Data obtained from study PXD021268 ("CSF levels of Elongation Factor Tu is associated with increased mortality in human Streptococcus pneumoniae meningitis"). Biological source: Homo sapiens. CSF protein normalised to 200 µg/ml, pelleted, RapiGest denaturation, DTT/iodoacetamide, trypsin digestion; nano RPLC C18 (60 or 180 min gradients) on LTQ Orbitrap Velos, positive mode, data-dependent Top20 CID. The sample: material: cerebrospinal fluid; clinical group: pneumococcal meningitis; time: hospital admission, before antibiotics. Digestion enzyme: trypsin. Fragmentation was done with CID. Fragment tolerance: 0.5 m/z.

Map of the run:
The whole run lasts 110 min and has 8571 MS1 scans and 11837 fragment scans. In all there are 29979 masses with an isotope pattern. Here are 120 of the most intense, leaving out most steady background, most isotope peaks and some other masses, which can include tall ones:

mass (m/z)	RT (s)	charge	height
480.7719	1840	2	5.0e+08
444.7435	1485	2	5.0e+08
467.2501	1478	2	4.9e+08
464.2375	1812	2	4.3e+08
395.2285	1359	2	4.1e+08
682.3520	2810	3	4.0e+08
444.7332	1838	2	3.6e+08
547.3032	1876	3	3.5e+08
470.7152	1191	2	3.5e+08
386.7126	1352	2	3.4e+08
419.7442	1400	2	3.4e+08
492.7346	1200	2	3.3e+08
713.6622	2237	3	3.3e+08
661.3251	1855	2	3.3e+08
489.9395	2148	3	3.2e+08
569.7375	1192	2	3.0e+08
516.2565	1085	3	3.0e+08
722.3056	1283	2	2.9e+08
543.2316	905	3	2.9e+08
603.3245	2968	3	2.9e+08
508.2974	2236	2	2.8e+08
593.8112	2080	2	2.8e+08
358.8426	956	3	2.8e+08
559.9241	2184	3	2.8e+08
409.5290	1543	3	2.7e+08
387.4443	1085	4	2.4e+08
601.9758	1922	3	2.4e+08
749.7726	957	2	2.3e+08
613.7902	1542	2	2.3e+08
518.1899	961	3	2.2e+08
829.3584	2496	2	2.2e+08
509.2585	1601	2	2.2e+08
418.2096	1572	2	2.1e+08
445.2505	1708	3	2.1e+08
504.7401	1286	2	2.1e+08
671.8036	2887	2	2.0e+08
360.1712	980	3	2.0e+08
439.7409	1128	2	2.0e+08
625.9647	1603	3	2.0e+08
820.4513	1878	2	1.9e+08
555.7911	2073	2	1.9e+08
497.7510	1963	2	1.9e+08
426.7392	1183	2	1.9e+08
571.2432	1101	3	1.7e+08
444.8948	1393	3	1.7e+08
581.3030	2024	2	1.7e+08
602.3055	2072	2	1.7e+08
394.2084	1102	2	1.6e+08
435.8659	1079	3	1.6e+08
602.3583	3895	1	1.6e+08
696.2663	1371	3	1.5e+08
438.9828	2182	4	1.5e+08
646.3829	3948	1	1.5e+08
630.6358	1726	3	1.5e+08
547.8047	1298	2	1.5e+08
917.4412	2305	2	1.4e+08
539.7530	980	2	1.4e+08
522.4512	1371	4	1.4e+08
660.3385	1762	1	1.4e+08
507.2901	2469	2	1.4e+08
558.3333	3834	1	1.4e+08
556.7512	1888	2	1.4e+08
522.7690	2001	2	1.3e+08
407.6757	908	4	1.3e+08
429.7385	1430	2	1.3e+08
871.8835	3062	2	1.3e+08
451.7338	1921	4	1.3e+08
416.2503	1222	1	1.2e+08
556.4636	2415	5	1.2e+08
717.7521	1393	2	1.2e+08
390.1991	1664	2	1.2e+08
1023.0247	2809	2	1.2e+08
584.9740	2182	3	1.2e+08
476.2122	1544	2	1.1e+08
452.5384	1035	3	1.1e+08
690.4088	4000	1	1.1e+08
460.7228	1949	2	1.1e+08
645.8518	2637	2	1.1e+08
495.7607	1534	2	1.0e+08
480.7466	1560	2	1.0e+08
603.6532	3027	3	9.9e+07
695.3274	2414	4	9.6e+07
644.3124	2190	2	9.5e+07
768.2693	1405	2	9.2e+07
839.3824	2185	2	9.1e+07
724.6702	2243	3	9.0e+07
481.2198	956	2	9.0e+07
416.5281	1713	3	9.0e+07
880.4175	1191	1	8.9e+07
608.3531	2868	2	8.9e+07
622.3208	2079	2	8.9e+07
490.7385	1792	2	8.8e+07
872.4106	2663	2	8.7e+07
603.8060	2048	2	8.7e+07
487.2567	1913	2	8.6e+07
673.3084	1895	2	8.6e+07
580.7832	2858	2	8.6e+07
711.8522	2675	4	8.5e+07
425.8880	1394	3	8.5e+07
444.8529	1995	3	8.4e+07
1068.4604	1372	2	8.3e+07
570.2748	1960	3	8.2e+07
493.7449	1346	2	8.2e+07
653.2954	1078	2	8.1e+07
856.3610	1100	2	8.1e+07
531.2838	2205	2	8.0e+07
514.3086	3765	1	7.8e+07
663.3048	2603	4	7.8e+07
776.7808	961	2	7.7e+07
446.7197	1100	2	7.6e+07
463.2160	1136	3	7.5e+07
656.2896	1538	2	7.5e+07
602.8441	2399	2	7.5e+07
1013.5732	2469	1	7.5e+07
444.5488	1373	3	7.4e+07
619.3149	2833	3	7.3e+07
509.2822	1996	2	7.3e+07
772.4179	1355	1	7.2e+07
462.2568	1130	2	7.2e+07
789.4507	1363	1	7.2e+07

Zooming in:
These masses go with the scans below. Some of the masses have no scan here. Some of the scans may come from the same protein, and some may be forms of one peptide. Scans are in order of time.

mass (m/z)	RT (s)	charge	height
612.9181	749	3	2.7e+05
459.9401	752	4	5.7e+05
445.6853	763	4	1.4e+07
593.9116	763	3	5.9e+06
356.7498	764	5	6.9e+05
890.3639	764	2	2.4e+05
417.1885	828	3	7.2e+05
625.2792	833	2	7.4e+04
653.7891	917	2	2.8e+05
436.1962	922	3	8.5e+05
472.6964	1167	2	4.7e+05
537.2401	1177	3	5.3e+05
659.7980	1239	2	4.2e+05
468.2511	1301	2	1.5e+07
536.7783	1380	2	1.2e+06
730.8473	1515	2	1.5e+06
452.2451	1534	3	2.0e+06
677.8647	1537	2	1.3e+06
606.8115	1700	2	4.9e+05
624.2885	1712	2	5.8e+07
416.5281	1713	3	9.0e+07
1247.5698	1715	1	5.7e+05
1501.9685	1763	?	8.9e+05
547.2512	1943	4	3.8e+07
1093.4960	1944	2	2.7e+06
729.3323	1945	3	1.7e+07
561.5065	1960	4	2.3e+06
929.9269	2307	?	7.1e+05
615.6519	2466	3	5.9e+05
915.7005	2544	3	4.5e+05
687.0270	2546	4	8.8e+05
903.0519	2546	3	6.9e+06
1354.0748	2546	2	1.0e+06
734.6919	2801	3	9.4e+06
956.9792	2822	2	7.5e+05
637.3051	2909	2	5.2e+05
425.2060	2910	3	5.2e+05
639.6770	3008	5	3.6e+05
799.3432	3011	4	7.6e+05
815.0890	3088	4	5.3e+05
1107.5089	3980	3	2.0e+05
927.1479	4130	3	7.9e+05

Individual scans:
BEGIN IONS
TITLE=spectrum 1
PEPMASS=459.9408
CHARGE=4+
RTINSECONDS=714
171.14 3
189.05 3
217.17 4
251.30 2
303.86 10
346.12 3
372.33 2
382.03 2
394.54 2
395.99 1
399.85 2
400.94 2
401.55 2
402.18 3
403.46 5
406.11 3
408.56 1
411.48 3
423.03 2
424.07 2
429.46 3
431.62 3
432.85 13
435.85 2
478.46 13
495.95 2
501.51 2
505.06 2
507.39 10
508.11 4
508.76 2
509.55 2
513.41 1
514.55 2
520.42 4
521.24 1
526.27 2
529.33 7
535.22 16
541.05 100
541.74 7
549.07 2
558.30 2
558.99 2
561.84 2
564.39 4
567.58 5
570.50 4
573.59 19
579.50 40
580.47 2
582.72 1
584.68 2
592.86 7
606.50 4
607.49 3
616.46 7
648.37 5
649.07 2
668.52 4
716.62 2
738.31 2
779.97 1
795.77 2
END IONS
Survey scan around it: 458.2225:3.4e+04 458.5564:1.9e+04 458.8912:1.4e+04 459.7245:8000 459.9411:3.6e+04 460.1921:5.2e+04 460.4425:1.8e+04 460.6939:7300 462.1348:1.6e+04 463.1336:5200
Interpretation: TDTSHH[Carbamidomethyl]DQDHPTFNK - 0.30; else TDTSHHDQDH[Carbamidomethyl]PTFNK - 0.15; else TDTSHHD[Carbamidomethyl]QDHPTFNK - 0.10; else TDTSHHDQD[Carbamidomethyl]HPTFNK - 0.05
From: Alpha-1-antitrypsin (SERPINA1, P01009), if the peptide is right
Fragment matches (best match): {"217.17": "b2", "303.86": "y5++", "432.85": "y10+++", "478.46": "y11+++", "507.39": "y12+++", "535.22": "y13-H2O+++", "541.05": "y13+++", "573.59": "y14-H2O+++", "579.50": "y14+++", "606.50": "y5", "616.46": "b10++", "648.37": "y10++"}

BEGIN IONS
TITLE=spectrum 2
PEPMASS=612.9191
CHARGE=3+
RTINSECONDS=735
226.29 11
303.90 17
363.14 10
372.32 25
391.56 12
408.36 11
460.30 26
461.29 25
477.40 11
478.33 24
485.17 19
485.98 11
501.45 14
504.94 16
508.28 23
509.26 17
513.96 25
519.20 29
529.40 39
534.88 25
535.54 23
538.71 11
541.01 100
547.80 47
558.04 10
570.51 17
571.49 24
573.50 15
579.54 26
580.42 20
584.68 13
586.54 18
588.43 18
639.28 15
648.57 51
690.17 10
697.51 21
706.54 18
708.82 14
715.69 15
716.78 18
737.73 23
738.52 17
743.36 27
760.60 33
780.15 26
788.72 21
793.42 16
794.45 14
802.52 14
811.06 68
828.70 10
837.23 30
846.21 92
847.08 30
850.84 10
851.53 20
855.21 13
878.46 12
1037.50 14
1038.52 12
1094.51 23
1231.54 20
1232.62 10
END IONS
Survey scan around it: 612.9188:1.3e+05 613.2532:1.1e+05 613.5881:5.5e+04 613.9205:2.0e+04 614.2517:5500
Interpretation: TDTSHH[Carbamidomethyl]DQDHPTFNK - 0.25; else TDTSHHDQD[Carbamidomethyl]HPTFNK - 0.25; else TDTSHHD[Carbamidomethyl]QDHPTFNK - 0.15
From: Alpha-1-antitrypsin (SERPINA1, P01009), if the peptide is right
Fragment matches (best match): {"303.90": "y5++", "372.32": "y6++", "408.36": "y3", "477.40": "b12+++", "541.01": "y13+++", "547.80": "b9++", "579.54": "y14+++", "648.57": "y10++", "716.78": "y11++", "743.36": "y6", "760.60": "y12++", "788.72": "b13++", "811.06": "y13++", "846.21": "b14++", "1094.51": "b9", "1231.54": "b10", "1232.62": "b10 iso1"}

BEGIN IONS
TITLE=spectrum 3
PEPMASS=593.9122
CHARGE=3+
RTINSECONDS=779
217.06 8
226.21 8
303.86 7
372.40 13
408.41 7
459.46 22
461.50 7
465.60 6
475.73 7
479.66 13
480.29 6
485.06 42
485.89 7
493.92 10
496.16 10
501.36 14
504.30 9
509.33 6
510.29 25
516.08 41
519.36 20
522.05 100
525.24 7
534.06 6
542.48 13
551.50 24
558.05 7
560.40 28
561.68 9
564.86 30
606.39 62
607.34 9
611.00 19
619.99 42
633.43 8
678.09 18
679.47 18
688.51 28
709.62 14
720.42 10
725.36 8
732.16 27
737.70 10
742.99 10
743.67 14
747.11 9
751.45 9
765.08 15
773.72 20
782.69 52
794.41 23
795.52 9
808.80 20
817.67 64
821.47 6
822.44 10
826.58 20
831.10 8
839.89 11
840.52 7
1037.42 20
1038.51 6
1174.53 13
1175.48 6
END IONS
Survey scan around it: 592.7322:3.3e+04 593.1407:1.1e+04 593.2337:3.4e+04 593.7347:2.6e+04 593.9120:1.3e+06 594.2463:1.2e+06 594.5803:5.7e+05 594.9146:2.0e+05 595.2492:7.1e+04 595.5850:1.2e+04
Interpretation: TDTSHHDQDHPTFNK - 0.99
From: Alpha-1-antitrypsin (SERPINA1, P01009)
Fragment matches: {"217.06": "b2", "303.86": "y5++", "372.40": "y6++", "408.41": "y3", "459.46": "y11+++", "493.92": "y8++", "509.33": "y4", "510.29": "b9-H2O++", "519.36": "b9++", "522.05": "y13+++", "542.48": "b5 or y9-H2O++", "551.50": "y9++", "560.40": "y14+++", "606.39": "y5", "607.34": "y5 iso1", "611.00": "y10-H2O++", "619.99": "y10++", "678.09": "b12-H2O++", "679.47": "b6 or y11-H2O++", "688.51": "y11++", "725.36": "y6-H2O", "732.16": "y12++", "743.67": "y6", "751.45": "b13-H2O++", "782.69": "y13++", "794.41": "b7", "795.52": "b7 iso1", "817.67": "b14++", "831.10": "y14-H2O++", "839.89": "y14++", "1037.42": "b9", "1038.51": "b9 iso1", "1174.53": "b10", "1175.48": "b10 iso1"}

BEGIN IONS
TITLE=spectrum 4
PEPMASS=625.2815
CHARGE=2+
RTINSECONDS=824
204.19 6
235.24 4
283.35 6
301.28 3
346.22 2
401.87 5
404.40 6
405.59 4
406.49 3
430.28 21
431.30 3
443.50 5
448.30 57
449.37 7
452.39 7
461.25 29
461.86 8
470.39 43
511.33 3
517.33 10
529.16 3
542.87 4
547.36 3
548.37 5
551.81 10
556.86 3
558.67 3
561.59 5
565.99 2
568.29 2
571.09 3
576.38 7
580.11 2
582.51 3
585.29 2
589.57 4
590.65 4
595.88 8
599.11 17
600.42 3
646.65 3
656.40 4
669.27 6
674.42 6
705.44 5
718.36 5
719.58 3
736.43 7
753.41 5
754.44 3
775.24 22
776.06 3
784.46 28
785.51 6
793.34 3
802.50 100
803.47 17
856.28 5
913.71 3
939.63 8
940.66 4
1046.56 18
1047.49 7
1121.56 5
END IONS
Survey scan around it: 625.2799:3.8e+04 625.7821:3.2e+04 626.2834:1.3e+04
Interpretation: FYHPEKEDGK - 0.99
From: Complement C3 (C3, P01024)
Fragment matches: {"204.19": "y2", "301.28": "y3-H2O", "430.28": "b3-H2O or y4-H2O", "448.30": "y4 or b3", "461.25": "y8-H2O++", "470.39": "y8++", "517.33": "a4", "551.81": "y9++", "576.38": "y5", "656.40": "b5-H2O", "674.42": "b5", "705.44": "y6", "784.46": "b6-H2O or y7-H2O", "802.50": "y7", "803.47": "y7 iso1", "939.63": "y8", "940.66": "y8 iso1", "1046.56": "b8", "1047.49": "b8 iso1"}

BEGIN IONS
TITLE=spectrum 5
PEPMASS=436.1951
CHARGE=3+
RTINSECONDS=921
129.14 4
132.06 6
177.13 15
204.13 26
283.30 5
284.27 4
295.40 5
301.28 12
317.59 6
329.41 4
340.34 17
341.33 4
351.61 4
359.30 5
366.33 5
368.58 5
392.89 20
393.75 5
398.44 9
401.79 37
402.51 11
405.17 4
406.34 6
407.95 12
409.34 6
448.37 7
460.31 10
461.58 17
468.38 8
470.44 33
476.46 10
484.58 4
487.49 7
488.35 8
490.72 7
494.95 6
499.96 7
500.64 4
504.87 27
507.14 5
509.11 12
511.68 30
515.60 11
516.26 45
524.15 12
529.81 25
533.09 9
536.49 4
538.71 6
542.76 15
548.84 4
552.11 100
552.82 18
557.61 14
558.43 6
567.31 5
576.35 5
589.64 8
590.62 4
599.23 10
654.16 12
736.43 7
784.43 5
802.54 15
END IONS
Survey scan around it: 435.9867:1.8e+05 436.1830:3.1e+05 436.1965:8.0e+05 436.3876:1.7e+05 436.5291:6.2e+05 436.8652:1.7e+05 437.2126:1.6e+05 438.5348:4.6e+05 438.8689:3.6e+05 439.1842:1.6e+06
Interpretation: [Carbamidomethyl]-FYHPEKEDGK - 0.50; else FYH[Carbamidomethyl]PEKEDGK - 0.15
From: Complement C3 (C3, P01024), if the peptide is right
Fragment matches (best match): {"129.14": "y1-H2O", "177.13": "a1", "204.13": "y2", "366.33": "b5++", "392.89": "y7-H2O++", "401.79": "y7++", "448.37": "y4", "470.44": "y8++", "494.95": "b7++", "552.11": "y9++ or b8++", "576.35": "y5", "802.54": "y7"}

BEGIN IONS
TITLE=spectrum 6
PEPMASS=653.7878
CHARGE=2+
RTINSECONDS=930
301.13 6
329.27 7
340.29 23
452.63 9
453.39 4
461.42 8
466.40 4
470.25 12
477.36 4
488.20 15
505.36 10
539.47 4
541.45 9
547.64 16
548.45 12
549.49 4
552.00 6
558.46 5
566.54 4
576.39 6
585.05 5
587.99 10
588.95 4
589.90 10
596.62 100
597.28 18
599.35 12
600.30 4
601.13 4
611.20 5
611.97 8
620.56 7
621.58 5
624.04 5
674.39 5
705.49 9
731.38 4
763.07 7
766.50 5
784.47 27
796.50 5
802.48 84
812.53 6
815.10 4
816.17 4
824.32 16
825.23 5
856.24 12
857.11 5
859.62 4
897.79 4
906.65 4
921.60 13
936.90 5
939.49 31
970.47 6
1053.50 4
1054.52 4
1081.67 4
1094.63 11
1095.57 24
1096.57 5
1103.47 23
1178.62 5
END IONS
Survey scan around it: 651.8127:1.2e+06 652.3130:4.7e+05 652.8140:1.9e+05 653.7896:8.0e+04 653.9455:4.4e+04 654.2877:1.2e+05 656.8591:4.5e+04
Against scan 4, the neutral mass is about 57.01 Da heavier. Recurring here: scan 4's y5, y6, y7, y8, y8++ and y9++. Moved by the same mass: that scan's b5 to 731.38, b8 to 1103.47.
Interpretation: [Carbamidomethyl]-FYHPEKEDGK - 0.70
From: Complement C3 (C3, P01024), if the peptide is right
Fragment matches: {"301.13": "y3-H2O", "340.29": "a2", "461.42": "y8-H2O++", "470.25": "y8++", "477.36": "a3", "505.36": "b3", "552.00": "y9++", "558.46": "y5-H2O", "576.39": "y5", "705.49": "y6", "731.38": "b5", "784.47": "y7-H2O", "802.48": "y7", "859.62": "b6", "921.60": "y8-H2O", "939.49": "y8", "970.47": "b7-H2O", "1103.47": "b8"}

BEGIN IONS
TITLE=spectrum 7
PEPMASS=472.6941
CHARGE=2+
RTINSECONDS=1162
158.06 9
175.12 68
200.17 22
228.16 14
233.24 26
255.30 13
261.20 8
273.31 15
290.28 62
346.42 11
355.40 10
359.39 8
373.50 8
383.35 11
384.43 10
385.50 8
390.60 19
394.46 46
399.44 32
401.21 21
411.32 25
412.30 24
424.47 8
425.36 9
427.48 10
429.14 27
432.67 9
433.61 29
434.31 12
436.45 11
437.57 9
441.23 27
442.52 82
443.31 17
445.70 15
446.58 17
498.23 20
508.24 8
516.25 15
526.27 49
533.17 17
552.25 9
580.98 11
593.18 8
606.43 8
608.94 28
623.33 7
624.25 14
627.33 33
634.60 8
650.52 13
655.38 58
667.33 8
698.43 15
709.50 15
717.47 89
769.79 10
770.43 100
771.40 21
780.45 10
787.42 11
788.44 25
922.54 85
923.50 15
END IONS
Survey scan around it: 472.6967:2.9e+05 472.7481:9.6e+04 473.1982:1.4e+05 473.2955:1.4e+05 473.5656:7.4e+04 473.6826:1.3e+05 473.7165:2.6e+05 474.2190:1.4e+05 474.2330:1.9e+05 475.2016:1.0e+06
Interpretation: FLENEDR + a sodium ion in place of a proton (+21.982 Da) (site open) - 0.90
From: Alpha-1-antitrypsin (SERPINA1, P01009)
Fragment matches: {"175.12": "y1", "233.24": "a2", "261.20": "b2", "290.28": "y2", "399.44": "y6++", "412.30": "b3", "508.24": "b4-H2O", "526.27": "b4", "655.38": "b5", "667.33": "y5-NH3", "770.43": "b6", "771.40": "b6 iso1", "780.45": "y6-NH3"}

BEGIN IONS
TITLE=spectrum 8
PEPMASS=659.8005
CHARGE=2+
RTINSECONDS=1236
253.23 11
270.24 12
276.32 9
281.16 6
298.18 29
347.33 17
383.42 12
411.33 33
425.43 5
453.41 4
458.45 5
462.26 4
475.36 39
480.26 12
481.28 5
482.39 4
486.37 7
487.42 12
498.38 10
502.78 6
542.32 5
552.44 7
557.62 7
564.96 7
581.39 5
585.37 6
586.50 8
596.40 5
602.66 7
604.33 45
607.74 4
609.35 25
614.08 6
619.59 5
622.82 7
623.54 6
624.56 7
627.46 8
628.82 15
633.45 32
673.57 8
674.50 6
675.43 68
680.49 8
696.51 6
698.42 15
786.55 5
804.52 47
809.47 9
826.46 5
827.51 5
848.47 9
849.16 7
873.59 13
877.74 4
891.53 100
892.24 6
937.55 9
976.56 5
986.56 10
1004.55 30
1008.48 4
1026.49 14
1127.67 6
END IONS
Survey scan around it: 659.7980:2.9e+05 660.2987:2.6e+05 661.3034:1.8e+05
Interpretation: QE[Carbamidomethyl]LSEAEQATR - 0.65; else [Carbamidomethyl]-QELSEAEQATR - 0.10
From: Complement C3 (C3, P01024), if the peptide is right
Fragment matches (best match): {"276.32": "y2", "298.18": "b2-NH3", "347.33": "y3", "411.33": "b3-NH3", "475.36": "y4", "487.42": "a4", "498.38": "b4-NH3", "604.33": "y5", "675.43": "y6", "698.42": "b6-NH3", "786.55": "y7-H2O", "804.52": "y7", "826.46": "b7-H2O", "873.59": "y8-H2O", "891.53": "y8", "986.56": "y9-H2O", "1004.55": "y9", "1026.49": "b9-NH3", "1127.67": "b10-NH3"}

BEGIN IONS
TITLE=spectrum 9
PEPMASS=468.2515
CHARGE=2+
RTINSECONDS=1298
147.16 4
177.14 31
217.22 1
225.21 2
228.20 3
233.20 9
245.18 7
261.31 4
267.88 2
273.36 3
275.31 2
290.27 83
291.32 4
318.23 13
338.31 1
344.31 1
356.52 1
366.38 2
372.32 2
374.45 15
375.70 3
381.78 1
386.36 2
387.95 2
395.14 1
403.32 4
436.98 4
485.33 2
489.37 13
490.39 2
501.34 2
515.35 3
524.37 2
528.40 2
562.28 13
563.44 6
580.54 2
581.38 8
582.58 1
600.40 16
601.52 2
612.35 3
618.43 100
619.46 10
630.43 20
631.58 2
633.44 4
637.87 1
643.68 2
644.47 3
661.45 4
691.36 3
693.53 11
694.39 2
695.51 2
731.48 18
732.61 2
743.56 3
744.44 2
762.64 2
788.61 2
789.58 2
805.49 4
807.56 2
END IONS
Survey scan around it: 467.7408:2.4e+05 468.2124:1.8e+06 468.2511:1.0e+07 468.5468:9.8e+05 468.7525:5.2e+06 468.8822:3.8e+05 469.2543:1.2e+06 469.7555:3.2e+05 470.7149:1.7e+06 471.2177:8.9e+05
Interpretation: [Carbamidomethyl]-FLEDVKK - 0.40
From: Alpha-1-antitrypsin (SERPINA1, P01009), if the peptide is right
Fragment matches: {"147.16": "y1", "177.14": "a1", "245.18": "y4++", "275.31": "y2", "290.27": "a2", "318.23": "b2", "374.45": "y3", "489.37": "y4", "490.39": "y4 iso1", "562.28": "b4", "563.44": "b4 iso1", "600.40": "y5-H2O", "601.52": "y5-H2O iso1", "618.43": "y5", "619.46": "y5 iso1", "661.45": "b5", "731.48": "y6", "732.61": "y6 iso1"}

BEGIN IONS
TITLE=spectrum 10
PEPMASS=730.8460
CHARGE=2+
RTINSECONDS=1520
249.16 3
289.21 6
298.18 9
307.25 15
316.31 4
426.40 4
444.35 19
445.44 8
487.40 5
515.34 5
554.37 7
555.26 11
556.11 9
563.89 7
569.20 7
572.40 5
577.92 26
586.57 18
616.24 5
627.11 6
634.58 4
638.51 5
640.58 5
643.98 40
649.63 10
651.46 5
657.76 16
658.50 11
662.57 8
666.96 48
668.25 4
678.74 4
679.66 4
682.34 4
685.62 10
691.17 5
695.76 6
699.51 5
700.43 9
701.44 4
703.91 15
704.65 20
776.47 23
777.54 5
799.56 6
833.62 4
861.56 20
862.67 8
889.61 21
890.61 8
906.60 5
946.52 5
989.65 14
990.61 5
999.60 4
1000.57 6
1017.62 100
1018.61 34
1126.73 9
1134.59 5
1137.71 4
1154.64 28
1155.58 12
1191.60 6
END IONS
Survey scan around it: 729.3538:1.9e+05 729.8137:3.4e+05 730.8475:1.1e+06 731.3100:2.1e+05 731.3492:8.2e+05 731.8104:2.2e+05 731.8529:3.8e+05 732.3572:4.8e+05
Interpretation: RLGM[Carbamidomethyl]FNIQHC[Carbamidomethyl]K - 0.50; else [Carbamidomethyl]-RLGMFNIQHC[Carbamidomethyl]K - 0.40
From: Alpha-1-antitrypsin (SERPINA1, P01009)
Fragment matches (best match): {"289.21": "y2-H2O", "307.25": "y2", "444.35": "y3", "445.44": "y3 iso1", "487.40": "a4", "515.34": "b4", "554.37": "y4-H2O", "555.26": "y4-NH3", "572.40": "y4", "577.92": "b9++", "662.57": "b5", "685.62": "y5", "776.47": "b6", "777.54": "b6 iso1", "799.56": "y6", "861.56": "a7", "889.61": "b7", "890.61": "b7 iso1", "946.52": "y7", "989.65": "a8", "999.60": "b8-H2O", "1000.57": "b8-NH3", "1017.62": "b8", "1018.61": "b8 iso1", "1126.73": "a9", "1134.59": "y8", "1137.71": "b9-NH3", "1154.64": "b9", "1155.58": "b9 iso1", "1191.60": "y9"}

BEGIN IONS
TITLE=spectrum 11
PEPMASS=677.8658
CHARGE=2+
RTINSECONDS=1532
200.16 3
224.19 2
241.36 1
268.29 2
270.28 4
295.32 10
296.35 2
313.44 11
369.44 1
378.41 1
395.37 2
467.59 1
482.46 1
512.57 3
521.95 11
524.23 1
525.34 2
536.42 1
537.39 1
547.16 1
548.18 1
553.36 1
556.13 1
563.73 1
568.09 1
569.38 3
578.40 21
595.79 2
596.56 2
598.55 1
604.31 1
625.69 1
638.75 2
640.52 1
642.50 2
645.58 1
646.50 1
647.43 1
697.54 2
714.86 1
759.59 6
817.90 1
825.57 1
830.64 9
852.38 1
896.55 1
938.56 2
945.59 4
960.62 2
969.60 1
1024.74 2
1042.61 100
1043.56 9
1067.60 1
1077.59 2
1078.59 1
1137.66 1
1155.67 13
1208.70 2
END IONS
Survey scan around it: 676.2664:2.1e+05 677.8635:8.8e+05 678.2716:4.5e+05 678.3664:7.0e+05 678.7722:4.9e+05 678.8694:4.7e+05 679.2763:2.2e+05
Interpretation: AKLPDATPTELAK - 0.99
From: Vitamin D-binding protein (GC, P02774)
Fragment matches: {"295.32": "b3-H2O", "313.44": "b3", "521.95": "y10++", "578.40": "b6-H2O or y11++", "642.50": "y12++", "697.54": "b7", "759.59": "y7", "830.64": "y8", "945.59": "y9", "1042.61": "y10", "1043.56": "y10 iso1", "1155.67": "y11"}

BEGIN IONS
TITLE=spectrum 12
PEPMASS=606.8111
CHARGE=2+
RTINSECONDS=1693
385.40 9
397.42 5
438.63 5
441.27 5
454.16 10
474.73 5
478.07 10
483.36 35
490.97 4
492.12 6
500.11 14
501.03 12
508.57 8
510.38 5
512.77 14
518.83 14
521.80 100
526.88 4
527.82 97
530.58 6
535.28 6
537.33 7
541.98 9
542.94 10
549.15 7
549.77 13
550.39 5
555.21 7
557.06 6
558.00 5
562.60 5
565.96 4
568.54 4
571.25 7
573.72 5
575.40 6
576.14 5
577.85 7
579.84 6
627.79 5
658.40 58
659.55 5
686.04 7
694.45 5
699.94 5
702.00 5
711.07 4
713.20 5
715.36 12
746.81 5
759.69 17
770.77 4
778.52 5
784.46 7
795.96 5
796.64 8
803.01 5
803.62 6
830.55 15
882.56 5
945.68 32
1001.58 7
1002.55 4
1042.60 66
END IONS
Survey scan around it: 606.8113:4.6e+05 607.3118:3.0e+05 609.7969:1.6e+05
Compared with scan 11, this peptide measures about 142.11 Da lighter. Shared peaks include that scan's y7, y8, y9, y10 and y10++. Moved by the same mass: that scan's b7 to 555.21 (b5 here).
Interpretation: [Carbamidomethyl]-LPDATPTELAK - 0.85
From: Vitamin D-binding protein (GC, P02774)
Fragment matches: {"454.16": "b4", "521.80": "y10++", "537.33": "b5-H2O", "555.21": "b5", "658.40": "y6", "659.55": "y6 iso1", "759.69": "y7", "830.55": "y8", "882.56": "b8", "945.68": "y9", "1042.60": "y10"}

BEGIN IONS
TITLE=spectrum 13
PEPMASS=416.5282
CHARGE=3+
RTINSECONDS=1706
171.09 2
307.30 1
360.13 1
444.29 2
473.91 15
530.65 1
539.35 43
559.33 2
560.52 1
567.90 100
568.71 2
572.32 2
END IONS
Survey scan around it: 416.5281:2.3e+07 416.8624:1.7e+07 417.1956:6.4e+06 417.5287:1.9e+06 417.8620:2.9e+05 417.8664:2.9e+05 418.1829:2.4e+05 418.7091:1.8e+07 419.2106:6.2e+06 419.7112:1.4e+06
Interpretation: LGMFNIQHC[Carbamidomethyl]K - 0.99
From: Alpha-1-antitrypsin (SERPINA1, P01009)
Fragment matches: {"171.09": "b2", "473.91": "y7++", "539.35": "y8++", "567.90": "y9++", "572.32": "y4"}

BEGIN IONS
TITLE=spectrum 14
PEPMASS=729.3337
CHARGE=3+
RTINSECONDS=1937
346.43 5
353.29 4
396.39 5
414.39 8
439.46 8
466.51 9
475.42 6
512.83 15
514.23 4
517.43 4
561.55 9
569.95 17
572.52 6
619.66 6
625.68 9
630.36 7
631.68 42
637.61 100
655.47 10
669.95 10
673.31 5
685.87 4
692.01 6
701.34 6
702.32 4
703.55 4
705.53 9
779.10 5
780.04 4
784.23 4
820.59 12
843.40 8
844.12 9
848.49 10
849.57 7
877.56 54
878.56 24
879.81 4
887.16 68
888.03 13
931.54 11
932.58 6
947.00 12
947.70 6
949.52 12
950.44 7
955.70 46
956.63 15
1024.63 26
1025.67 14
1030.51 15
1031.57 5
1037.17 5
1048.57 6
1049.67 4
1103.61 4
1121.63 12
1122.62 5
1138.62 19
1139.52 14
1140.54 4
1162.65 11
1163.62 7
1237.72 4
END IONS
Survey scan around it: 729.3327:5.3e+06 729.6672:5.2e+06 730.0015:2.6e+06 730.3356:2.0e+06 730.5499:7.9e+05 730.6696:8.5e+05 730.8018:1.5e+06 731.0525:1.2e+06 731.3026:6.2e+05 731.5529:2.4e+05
Interpretation: LYHSEAFTVNFGDTEEAKK - 0.99
From: Alpha-1-antitrypsin (SERPINA1, P01009)
Fragment matches: {"346.43": "y3", "353.29": "y6++", "396.39": "b3-H2O", "414.39": "b3", "439.46": "y8++", "475.42": "y4", "512.83": "y9++", "569.95": "y10++", "630.36": "b5", "637.61": "y17+++", "655.47": "b11++", "669.95": "y12++", "701.34": "b6", "705.53": "y6", "779.10": "y14++", "820.59": "y7", "843.40": "y15++", "848.49": "b7", "877.56": "y8", "878.56": "y8 iso1", "887.16": "y16++", "931.54": "b8-H2O", "932.58": "b8-H2O iso1", "949.52": "b8", "950.44": "b8 iso1", "955.70": "y17++", "1024.63": "y9", "1025.67": "y9 iso1", "1037.17": "y18++", "1048.57": "b9", "1049.67": "b9 iso1", "1121.63": "y10-NH3", "1122.62": "y10-NH3 iso1", "1138.62": "y10", "1139.52": "y10 iso1", "1162.65": "b10", "1163.62": "b10 iso1", "1237.72": "y11"}

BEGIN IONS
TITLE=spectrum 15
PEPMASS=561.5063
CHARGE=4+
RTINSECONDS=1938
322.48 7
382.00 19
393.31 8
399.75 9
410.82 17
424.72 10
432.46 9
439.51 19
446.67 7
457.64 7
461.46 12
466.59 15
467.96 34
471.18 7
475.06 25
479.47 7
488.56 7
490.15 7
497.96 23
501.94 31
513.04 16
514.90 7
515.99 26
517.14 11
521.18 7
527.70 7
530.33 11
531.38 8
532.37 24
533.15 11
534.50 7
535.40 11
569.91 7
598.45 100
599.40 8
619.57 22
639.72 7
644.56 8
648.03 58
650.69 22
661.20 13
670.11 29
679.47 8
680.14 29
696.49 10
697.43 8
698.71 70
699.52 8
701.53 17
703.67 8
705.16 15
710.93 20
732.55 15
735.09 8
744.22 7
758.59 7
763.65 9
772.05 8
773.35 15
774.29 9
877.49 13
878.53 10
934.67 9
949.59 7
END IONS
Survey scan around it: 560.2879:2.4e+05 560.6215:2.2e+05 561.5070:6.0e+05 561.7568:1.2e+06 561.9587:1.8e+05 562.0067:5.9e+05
Interpretation: LYHSEAFTVNFGDTEE[Carbamidomethyl]AKK - 0.35; else LYHSEAFTVNFGDTEEAK[Carbamidomethyl]K - 0.20; else LYHSEAFTVNFGDTE[Carbamidomethyl]EAKK - 0.05
From: Alpha-1-antitrypsin (SERPINA1, P01009), if the peptide is right
Fragment matches (best match): {"382.00": "y6++", "424.72": "b7++", "432.46": "y11+++", "439.51": "y7++", "467.96": "y8++", "515.99": "b9-H2O++", "532.37": "y4", "598.45": "y10++", "648.03": "y11++", "698.71": "y12++", "701.53": "b6", "710.93": "y18+++", "732.55": "b13-H2O++", "772.05": "y13++", "877.49": "y7", "934.67": "y8"}

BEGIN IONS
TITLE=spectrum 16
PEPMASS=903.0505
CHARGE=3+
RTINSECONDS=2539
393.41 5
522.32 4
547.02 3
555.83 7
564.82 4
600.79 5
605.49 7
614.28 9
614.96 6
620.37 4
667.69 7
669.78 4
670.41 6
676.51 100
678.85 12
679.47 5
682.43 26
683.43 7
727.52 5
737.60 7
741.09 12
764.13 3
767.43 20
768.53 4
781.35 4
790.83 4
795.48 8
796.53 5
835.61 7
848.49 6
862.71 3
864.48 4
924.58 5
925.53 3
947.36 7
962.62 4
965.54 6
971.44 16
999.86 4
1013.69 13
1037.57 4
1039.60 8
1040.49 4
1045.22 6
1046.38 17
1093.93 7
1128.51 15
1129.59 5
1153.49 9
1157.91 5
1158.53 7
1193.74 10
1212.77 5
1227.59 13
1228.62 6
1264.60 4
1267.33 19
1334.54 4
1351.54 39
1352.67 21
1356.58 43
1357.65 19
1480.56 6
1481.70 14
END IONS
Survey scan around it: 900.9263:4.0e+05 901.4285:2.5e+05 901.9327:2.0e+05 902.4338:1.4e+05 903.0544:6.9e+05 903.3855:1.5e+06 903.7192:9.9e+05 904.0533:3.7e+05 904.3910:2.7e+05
Interpretation: HQPQEFPTYVEPTNDEIC[Carbamidomethyl]EAFR - 0.99
From: Vitamin D-binding protein (GC, P02774)
Fragment matches: {"393.41": "y3", "522.32": "y4", "564.82": "b9++", "614.28": "b10++", "620.37": "b5", "676.51": "y11++", "678.85": "b11++", "682.43": "y5", "683.43": "y5 iso1", "727.52": "b12++", "741.09": "y12++", "767.43": "b6", "768.53": "b6 iso1", "795.48": "y6", "864.48": "b7", "924.58": "y7", "925.53": "y7 iso1", "947.36": "b8-H2O", "965.54": "b8", "971.44": "y16++", "1013.69": "b17++", "1039.60": "y8", "1040.49": "y8 iso1", "1128.51": "b9", "1129.59": "b9 iso1", "1153.49": "y9", "1193.74": "b20++", "1227.59": "b10", "1228.62": "b10 iso1", "1267.33": "b21++", "1351.54": "y11", "1352.67": "y11 iso1", "1356.58": "b11", "1357.65": "b11 iso1", "1480.56": "y12"}

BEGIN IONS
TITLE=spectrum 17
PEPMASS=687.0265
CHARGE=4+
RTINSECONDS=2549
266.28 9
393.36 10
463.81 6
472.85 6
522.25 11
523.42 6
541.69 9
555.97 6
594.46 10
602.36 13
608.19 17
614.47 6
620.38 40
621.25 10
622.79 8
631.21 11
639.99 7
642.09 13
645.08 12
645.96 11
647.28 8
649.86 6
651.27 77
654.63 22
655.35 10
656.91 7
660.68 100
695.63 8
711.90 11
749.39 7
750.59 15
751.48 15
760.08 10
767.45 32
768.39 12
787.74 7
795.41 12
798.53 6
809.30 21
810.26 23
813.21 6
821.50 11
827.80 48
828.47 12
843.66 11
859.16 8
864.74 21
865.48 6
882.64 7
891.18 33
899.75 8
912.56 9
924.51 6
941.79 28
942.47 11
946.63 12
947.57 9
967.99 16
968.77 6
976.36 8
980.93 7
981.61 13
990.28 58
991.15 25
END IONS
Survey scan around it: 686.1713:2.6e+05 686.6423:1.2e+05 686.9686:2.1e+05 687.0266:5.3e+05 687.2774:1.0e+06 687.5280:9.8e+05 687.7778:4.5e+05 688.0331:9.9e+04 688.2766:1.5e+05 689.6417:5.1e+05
Relative to scan 16, this peptide measures about 37.95 Da heavier. Recurring here: that scan's b5, b6, b10++, y3, y4, y6 and y7. Moved by the same mass, divided by the ion's charge: that scan's y11++ to 695.63, y12++ to 760.08, y16++ to 990.28.
Interpretation: HQPQEFPTYVEPTNDEIC[Carbamidomethyl]EAFR + a calcium ion in place of two protons (+37.947 Da) (site open) - 0.90
From: Vitamin D-binding protein (GC, P02774)
Fragment matches: {"266.28": "b2", "393.36": "y3", "522.25": "y4", "602.36": "b5-H2O", "614.47": "b10++", "620.38": "b5", "621.25": "b5 iso1", "695.63": "y11++", "749.39": "b6-H2O", "760.08": "y12++", "767.45": "b6", "768.39": "b6 iso1", "795.41": "y6", "809.30": "y13++", "891.18": "y14++", "924.51": "y7", "941.79": "y15++", "976.36": "b16++", "990.28": "y16++"}

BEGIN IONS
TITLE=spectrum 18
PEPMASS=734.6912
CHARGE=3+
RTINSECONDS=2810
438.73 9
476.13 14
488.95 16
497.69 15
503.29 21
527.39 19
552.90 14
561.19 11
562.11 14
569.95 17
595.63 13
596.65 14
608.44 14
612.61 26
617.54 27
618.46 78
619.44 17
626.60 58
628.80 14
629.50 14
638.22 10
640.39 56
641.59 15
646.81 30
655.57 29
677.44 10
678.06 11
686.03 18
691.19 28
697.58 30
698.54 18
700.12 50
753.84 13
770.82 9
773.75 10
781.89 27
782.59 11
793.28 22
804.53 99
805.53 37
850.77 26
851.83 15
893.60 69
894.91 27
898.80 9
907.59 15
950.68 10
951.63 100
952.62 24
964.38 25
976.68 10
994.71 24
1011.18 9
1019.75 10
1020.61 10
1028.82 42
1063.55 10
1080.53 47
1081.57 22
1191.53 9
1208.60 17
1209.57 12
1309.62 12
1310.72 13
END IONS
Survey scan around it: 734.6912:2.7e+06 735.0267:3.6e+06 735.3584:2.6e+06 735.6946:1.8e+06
Interpretation: LREQLGPVTQEFWDNLEK - 0.99
From: Apolipoprotein A-I (APOA1, P02647)
Fragment matches: {"488.95": "b9-H2O++", "503.29": "y4", "527.39": "b4", "552.90": "b10-H2O++", "562.11": "b10++", "617.54": "b11-H2O++", "618.46": "y5", "619.44": "y5 iso1", "626.60": "b11++", "640.39": "b5", "641.59": "b5 iso1", "655.57": "y10++", "697.58": "b6", "700.12": "b12++", "753.84": "y12++", "793.28": "b13++", "804.53": "y6", "805.53": "y6 iso1", "850.77": "b14++", "893.60": "b8", "907.59": "b15++", "951.63": "y7", "952.62": "y7 iso1", "964.38": "b16++", "976.68": "b9-H2O", "994.71": "b9", "1019.75": "b17-H2O++", "1028.82": "b17++", "1063.55": "y8-NH3", "1080.53": "y8", "1081.57": "y8 iso1", "1208.60": "y9", "1209.57": "y9 iso1"}

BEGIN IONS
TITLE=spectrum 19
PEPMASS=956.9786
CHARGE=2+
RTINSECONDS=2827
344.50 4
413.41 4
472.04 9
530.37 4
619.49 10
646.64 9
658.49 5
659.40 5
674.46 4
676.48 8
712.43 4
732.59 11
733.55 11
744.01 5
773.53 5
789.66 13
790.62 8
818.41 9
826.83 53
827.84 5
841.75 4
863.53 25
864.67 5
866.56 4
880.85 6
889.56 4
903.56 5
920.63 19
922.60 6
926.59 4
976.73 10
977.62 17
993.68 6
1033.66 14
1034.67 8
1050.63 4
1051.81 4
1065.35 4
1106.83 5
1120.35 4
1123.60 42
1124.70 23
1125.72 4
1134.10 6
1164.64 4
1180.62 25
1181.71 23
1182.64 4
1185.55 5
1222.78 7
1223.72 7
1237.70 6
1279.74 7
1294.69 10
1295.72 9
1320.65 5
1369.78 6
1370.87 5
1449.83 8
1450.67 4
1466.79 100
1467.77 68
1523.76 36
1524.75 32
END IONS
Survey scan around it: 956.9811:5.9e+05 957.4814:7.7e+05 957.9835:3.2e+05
Interpretation: unknown

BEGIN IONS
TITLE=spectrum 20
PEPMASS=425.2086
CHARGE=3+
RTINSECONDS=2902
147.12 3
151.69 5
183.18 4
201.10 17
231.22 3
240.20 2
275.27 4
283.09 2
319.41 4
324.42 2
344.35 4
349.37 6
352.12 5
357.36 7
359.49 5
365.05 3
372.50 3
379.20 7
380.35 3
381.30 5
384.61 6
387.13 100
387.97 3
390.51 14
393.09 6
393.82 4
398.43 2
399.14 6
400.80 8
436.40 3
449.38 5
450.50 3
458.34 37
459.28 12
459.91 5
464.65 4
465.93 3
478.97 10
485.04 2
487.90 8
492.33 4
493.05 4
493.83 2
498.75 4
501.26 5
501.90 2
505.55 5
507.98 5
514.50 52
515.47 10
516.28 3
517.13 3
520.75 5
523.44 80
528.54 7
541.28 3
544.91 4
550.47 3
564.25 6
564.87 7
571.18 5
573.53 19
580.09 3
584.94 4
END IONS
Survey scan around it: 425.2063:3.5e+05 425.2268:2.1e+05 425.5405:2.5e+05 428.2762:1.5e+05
Interpretation: DLATVYVDVLK plus a potassium ion in place of a proton (+37.956 Da), site not determined - 0.90
From: Apolipoprotein A-I (APOA1, P02647)
Fragment matches: {"147.12": "y1", "201.10": "a2", "458.34": "b8++", "478.97": "y8-H2O++", "487.90": "y8++", "514.50": "y9-H2O++", "523.44": "y9++"}

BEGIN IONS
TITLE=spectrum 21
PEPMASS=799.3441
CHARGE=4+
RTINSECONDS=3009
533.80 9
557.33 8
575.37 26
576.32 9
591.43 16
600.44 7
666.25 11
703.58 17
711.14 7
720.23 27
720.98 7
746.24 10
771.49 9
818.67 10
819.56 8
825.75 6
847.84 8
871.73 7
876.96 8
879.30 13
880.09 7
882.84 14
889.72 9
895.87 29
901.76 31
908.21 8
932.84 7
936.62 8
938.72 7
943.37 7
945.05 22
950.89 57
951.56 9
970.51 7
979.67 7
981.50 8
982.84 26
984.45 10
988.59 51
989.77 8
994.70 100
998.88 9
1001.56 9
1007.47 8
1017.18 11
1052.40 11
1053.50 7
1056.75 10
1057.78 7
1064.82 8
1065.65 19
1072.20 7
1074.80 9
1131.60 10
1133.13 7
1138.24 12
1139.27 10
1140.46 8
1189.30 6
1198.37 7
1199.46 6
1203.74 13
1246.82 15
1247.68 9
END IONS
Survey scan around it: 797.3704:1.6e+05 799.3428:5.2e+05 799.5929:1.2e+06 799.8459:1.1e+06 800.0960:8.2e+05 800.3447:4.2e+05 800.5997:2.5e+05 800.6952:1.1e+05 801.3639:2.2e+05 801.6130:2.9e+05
Interpretation: TLMFGSYLDDEKNWGLSFYADKPETTK + a calcium ion in place of two protons (+37.947 Da) (site open) - 0.90
From: Alpha-1-acid glycoprotein 2 (ORM2, P19652)
Fragment matches: {"557.33": "y5-H2O", "575.37": "y5", "576.32": "y5 iso1", "600.44": "y10++", "703.58": "y6", "720.23": "b12++ or y13-H2O++", "818.67": "y7", "879.30": "y15++", "882.84": "y22+++", "889.72": "y8 or b15-H2O++", "901.76": "y23+++", "943.37": "y16++", "950.89": "y24+++", "998.88": "b17++ or y17-H2O++", "1007.47": "y17++", "1072.20": "b18++", "1198.37": "y20++", "1246.82": "b21++"}

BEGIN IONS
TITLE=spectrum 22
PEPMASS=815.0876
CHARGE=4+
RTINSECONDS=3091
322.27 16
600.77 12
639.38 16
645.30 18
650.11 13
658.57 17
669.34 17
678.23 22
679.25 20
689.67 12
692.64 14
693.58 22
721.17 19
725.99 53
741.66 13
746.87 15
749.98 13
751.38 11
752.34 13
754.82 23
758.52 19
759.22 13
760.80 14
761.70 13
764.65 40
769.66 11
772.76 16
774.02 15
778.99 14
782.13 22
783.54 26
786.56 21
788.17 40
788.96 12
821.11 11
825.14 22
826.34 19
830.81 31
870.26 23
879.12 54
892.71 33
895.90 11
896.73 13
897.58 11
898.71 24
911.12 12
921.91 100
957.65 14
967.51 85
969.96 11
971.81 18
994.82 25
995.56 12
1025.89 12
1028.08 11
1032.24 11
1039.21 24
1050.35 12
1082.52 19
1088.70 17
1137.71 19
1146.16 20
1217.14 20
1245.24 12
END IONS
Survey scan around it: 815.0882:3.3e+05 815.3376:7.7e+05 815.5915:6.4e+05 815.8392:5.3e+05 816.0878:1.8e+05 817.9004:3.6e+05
Interpretation: unassigned

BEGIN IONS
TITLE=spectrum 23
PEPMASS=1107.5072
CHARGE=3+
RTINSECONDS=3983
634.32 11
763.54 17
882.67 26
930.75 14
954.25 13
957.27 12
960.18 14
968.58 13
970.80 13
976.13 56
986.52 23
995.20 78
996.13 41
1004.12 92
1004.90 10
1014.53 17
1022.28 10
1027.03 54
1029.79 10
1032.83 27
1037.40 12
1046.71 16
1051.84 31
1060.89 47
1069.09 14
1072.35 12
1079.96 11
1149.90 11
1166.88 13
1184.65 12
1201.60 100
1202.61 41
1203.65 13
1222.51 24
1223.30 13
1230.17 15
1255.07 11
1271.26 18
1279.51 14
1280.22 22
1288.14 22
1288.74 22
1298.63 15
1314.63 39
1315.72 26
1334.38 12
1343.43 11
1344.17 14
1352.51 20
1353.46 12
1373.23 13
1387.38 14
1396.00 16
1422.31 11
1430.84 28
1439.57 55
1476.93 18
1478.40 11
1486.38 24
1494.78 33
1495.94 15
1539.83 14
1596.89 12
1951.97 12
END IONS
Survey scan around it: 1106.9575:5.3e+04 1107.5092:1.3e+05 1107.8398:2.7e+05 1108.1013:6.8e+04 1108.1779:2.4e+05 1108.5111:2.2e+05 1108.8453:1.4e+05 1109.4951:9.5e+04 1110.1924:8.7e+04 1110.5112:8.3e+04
Interpretation: QDSLSSQNQLGVLPLSWDIPELVNMGQWK with a calcium ion in place of two protons (+37.947 Da); the site is not settled - 0.40
From: Complement C3 (C3, P01024), if the peptide is right
Fragment matches: {"763.54": "y6", "976.13": "y16++", "995.20": "b18-H2O++", "1004.12": "b18++", "1032.83": "y17++", "1051.84": "b19-H2O++", "1060.89": "b19++", "1184.65": "y10-NH3", "1201.60": "y10", "1202.61": "y10 iso1", "1230.17": "b22++", "1288.14": "y22++", "1314.63": "y11", "1315.72": "y11 iso1", "1396.00": "y24++", "1439.57": "y25++", "1494.78": "b27++", "1596.89": "y28++"}

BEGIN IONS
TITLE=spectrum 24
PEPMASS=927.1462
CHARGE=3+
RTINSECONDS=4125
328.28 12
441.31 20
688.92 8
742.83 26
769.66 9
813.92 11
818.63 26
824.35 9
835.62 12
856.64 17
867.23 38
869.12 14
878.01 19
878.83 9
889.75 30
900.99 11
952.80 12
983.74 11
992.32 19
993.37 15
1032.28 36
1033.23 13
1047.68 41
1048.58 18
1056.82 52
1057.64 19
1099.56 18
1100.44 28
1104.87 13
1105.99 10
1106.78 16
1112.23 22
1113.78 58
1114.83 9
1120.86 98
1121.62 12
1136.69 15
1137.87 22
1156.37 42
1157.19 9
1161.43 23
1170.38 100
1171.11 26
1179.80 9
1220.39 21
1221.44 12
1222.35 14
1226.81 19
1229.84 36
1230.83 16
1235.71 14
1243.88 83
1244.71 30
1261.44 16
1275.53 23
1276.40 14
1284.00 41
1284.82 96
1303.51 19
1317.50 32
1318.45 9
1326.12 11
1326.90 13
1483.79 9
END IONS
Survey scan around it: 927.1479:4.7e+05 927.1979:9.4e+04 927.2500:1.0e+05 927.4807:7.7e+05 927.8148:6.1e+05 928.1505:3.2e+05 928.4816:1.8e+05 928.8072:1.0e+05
Interpretation: IVDLVKELDRDTVFALVNYIFFK, carrying a sodium ion in place of a proton (+21.982 Da) at an undetermined site - 0.90
From: Alpha-1-antitrypsin (SERPINA1, P01009)
Fragment matches: {"328.28": "b3", "441.31": "y3 or b4", "856.64": "y21+++", "867.23": "y14++", "869.12": "b15++", "889.75": "y22+++", "992.32": "y16++", "1032.28": "b18++", "1047.68": "b9", "1048.58": "b9 iso1", "1056.82": "y17++", "1104.87": "b19-H2O++", "1113.78": "b19++", "1120.86": "y18++", "1170.38": "y19++ or b20++", "1226.81": "y20++", "1243.88": "b21++", "1284.00": "y21++", "1317.50": "b22++"}

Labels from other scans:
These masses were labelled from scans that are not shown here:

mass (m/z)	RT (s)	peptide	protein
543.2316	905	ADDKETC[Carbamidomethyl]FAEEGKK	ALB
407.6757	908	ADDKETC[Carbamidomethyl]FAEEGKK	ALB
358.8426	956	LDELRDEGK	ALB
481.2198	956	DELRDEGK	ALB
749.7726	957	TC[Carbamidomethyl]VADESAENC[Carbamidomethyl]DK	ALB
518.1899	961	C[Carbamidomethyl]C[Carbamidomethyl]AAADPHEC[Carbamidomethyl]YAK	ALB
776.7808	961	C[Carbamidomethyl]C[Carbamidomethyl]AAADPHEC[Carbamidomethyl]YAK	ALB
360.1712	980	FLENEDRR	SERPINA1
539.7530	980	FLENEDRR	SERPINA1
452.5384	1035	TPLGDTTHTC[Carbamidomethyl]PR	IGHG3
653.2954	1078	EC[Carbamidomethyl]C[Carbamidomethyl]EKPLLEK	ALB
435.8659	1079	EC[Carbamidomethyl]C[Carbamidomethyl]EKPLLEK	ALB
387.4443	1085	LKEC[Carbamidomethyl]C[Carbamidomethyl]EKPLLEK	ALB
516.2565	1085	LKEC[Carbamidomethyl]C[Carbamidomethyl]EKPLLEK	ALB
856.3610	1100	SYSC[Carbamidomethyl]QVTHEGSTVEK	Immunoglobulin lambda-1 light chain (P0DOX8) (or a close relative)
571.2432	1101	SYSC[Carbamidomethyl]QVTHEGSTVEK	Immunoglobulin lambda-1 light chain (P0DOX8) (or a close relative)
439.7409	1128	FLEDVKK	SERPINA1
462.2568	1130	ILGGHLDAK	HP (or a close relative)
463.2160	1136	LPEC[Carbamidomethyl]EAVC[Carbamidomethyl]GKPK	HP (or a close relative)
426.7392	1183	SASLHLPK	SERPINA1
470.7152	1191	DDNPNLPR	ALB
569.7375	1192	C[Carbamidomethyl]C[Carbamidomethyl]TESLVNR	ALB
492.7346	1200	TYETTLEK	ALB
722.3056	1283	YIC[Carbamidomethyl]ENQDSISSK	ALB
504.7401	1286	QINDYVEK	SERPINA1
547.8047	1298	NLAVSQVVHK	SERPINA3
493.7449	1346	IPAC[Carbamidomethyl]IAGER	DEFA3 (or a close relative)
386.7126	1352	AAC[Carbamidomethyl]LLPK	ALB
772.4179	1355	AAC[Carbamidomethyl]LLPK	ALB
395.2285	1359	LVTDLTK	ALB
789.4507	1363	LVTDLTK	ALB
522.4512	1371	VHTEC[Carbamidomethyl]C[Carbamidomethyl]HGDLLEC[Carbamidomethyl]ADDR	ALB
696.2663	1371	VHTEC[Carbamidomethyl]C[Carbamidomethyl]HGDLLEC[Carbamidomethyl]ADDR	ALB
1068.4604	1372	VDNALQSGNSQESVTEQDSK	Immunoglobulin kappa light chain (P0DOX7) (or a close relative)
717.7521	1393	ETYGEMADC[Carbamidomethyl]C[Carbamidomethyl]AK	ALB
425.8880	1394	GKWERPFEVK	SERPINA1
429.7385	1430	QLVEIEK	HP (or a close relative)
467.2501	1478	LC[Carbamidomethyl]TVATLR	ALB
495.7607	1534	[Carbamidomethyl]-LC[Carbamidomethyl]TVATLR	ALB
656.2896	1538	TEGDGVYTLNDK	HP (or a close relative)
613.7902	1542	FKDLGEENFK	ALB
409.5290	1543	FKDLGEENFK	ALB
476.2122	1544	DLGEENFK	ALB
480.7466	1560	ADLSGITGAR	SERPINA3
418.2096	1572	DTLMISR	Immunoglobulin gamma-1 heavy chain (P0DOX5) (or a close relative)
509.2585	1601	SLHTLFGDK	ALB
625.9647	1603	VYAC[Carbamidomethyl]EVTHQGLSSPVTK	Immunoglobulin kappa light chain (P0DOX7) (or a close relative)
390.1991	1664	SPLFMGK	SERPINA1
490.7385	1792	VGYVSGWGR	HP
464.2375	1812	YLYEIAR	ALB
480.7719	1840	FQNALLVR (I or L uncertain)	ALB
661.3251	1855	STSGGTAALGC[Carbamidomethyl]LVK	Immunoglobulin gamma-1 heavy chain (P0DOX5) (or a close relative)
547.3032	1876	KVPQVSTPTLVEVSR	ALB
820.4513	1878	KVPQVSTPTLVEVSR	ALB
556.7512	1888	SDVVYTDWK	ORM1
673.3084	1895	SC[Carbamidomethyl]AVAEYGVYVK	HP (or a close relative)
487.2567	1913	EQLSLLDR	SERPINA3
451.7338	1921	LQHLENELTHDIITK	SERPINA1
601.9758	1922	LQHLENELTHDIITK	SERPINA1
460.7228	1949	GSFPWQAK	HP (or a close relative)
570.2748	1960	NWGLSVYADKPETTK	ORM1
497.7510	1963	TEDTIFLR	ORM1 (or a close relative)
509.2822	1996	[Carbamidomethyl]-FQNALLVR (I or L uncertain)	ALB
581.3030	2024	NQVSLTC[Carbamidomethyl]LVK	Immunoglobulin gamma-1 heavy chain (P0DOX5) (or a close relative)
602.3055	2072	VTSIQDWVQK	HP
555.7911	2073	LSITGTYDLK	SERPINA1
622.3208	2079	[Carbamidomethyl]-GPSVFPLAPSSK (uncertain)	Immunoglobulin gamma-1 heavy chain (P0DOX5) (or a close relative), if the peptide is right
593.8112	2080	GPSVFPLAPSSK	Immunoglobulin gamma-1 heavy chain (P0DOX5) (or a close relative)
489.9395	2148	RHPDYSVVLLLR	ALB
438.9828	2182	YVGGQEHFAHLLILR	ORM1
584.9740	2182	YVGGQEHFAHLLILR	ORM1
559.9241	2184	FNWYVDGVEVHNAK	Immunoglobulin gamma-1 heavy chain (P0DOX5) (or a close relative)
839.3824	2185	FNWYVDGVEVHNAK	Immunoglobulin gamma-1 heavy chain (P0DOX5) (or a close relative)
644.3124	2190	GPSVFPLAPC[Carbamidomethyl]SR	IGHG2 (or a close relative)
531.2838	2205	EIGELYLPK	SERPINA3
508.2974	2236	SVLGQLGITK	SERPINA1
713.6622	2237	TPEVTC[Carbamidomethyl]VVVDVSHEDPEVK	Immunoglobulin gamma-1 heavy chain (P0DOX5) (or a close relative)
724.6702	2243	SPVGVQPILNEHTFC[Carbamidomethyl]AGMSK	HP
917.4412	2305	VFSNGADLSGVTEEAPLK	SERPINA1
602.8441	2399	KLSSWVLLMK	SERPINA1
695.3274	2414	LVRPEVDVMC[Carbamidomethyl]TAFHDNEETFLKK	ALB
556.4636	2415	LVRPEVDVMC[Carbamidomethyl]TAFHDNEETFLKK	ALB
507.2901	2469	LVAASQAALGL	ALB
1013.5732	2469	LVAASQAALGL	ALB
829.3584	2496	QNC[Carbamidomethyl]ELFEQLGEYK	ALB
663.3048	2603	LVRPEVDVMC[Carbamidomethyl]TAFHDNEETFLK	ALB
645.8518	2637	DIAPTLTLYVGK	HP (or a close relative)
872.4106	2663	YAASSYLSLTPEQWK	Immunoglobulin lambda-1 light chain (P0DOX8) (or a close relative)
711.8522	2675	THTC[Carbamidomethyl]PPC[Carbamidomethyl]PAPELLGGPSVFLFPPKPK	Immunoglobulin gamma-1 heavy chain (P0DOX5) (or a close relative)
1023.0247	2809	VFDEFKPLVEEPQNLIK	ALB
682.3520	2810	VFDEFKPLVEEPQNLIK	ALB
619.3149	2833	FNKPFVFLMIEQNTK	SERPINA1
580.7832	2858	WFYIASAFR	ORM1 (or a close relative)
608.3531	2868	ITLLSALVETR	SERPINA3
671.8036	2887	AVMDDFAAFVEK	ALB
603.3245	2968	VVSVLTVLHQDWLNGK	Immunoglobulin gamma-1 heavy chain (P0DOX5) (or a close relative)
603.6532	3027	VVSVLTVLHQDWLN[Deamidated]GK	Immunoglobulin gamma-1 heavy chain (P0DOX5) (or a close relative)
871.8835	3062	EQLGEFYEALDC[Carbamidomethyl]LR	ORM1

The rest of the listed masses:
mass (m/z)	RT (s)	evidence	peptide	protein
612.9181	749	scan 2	TDTSHH[Carbamidomethyl]DQDHPTFNK (only a guess)	SERPINA1, if the peptide is right
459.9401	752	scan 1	TDTSHH[Carbamidomethyl]DQDHPTFNK (only a guess)	SERPINA1, if the peptide is right
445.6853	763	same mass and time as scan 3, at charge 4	TDTSHHDQDHPTFNK	SERPINA1
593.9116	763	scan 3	TDTSHHDQDHPTFNK	SERPINA1
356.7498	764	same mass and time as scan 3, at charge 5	TDTSHHDQDHPTFNK	SERPINA1
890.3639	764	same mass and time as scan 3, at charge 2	TDTSHHDQDHPTFNK	SERPINA1
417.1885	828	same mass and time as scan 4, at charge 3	FYHPEKEDGK	C3
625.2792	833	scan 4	FYHPEKEDGK	C3
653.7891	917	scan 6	[Carbamidomethyl]-FYHPEKEDGK (uncertain)	C3, if the peptide is right
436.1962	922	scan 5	[Carbamidomethyl]-FYHPEKEDGK (only a guess)	C3, if the peptide is right
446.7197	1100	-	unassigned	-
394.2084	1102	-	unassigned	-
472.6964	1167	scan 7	FLENEDR + a sodium ion in place of a proton (+21.982 Da) (site open)	SERPINA1
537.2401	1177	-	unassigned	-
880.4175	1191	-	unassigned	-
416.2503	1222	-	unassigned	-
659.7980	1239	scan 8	QE[Carbamidomethyl]LSEAEQATR (uncertain)	C3, if the peptide is right
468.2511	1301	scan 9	[Carbamidomethyl]-FLEDVKK (only a guess)	SERPINA1, if the peptide is right
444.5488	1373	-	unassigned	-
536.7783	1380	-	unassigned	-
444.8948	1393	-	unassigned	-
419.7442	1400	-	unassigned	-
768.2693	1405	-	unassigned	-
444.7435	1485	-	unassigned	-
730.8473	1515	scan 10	RLGM[Carbamidomethyl]FNIQHC[Carbamidomethyl]K (site uncertain)	SERPINA1
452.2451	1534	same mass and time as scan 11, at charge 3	AKLPDATPTELAK	GC
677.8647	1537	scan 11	AKLPDATPTELAK	GC
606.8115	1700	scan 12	[Carbamidomethyl]-LPDATPTELAK	GC
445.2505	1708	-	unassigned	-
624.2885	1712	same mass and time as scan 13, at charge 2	LGMFNIQHC[Carbamidomethyl]K	SERPINA1
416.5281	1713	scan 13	LGMFNIQHC[Carbamidomethyl]K	SERPINA1
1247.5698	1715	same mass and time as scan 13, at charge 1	LGMFNIQHC[Carbamidomethyl]K	SERPINA1
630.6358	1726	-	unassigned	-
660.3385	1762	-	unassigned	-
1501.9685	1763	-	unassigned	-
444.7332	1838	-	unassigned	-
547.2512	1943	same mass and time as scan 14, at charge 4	LYHSEAFTVNFGDTEEAKK	SERPINA1
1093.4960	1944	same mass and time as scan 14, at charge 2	LYHSEAFTVNFGDTEEAKK	SERPINA1
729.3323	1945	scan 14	LYHSEAFTVNFGDTEEAKK	SERPINA1
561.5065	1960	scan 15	LYHSEAFTVNFGDTEE[Carbamidomethyl]AKK (only a guess)	SERPINA1, if the peptide is right
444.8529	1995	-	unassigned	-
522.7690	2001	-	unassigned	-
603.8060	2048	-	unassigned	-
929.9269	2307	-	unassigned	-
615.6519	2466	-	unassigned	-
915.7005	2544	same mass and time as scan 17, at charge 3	HQPQEFPTYVEPTNDEIC[Carbamidomethyl]EAFR + a calcium ion in place of two protons (+37.947 Da) (site open)	GC
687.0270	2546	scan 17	HQPQEFPTYVEPTNDEIC[Carbamidomethyl]EAFR and a calcium ion in place of two protons (+37.947 Da), position not fixed by the fragments	GC
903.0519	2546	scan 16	HQPQEFPTYVEPTNDEIC[Carbamidomethyl]EAFR	GC
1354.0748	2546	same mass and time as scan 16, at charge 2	HQPQEFPTYVEPTNDEIC[Carbamidomethyl]EAFR	GC
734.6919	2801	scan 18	LREQLGPVTQEFWDNLEK	APOA1
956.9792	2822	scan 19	unassigned	-
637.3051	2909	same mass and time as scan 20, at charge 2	DLATVYVDVLK + a potassium ion in place of a proton (+37.956 Da) (site open)	APOA1
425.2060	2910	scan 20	DLATVYVDVLK plus a potassium ion in place of a proton (+37.956 Da), site not determined	APOA1
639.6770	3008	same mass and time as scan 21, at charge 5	TLMFGSYLDDEKNWGLSFYADKPETTK plus a calcium ion in place of two protons (+37.947 Da), site not determined	ORM2
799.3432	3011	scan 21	TLMFGSYLDDEKNWGLSFYADKPETTK with a calcium ion in place of two protons (+37.947 Da) (unlocalised)	ORM2
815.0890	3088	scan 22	unassigned	-
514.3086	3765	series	probably a PEG-type polymer or detergent, in a series 44.026 Da apart in neutral mass	-
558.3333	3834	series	probably a PEG-type polymer or detergent, in a series 44.026 Da apart in neutral mass	-
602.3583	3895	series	probably a PEG-type polymer or detergent, in a series 44.026 Da apart in neutral mass	-
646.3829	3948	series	probably a PEG-type polymer or detergent, in a series 44.026 Da apart in neutral mass	-
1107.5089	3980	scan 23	QDSLSSQNQLGVLPLSWDIPELVNMGQWK with a calcium ion in place of two protons (+37.947 Da) (unlocalised) (only a guess)	C3, if the peptide is right
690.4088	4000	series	probably a PEG-type polymer or detergent, in a series 44.026 Da apart in neutral mass	-
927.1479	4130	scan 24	IVDLVKELDRDTVFALVNYIFFK + a sodium ion in place of a proton (+21.982 Da) (site open)	SERPINA1

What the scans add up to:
- Scans 3, 7, 10, 13, 14 and 24: 6 peptides of Alpha-1-antitrypsin (SERPINA1, P01009). These scans cover residues 35-49, 161-179, 193-215, 247-257 and 299-305 of its 418 residues. Scans 1, 2, 9 and 15 may belong here too.
- Scans 11, 12, 16 and 17: 3 peptides of Vitamin D-binding protein (GC, P02774). These scans cover residues 128-149 and 428-440 of its 474 residues.
- Scans 18 and 20: 2 peptides of Apolipoprotein A-I (APOA1, P02647). These scans cover residues 37-47 and 84-101 of its 267 residues.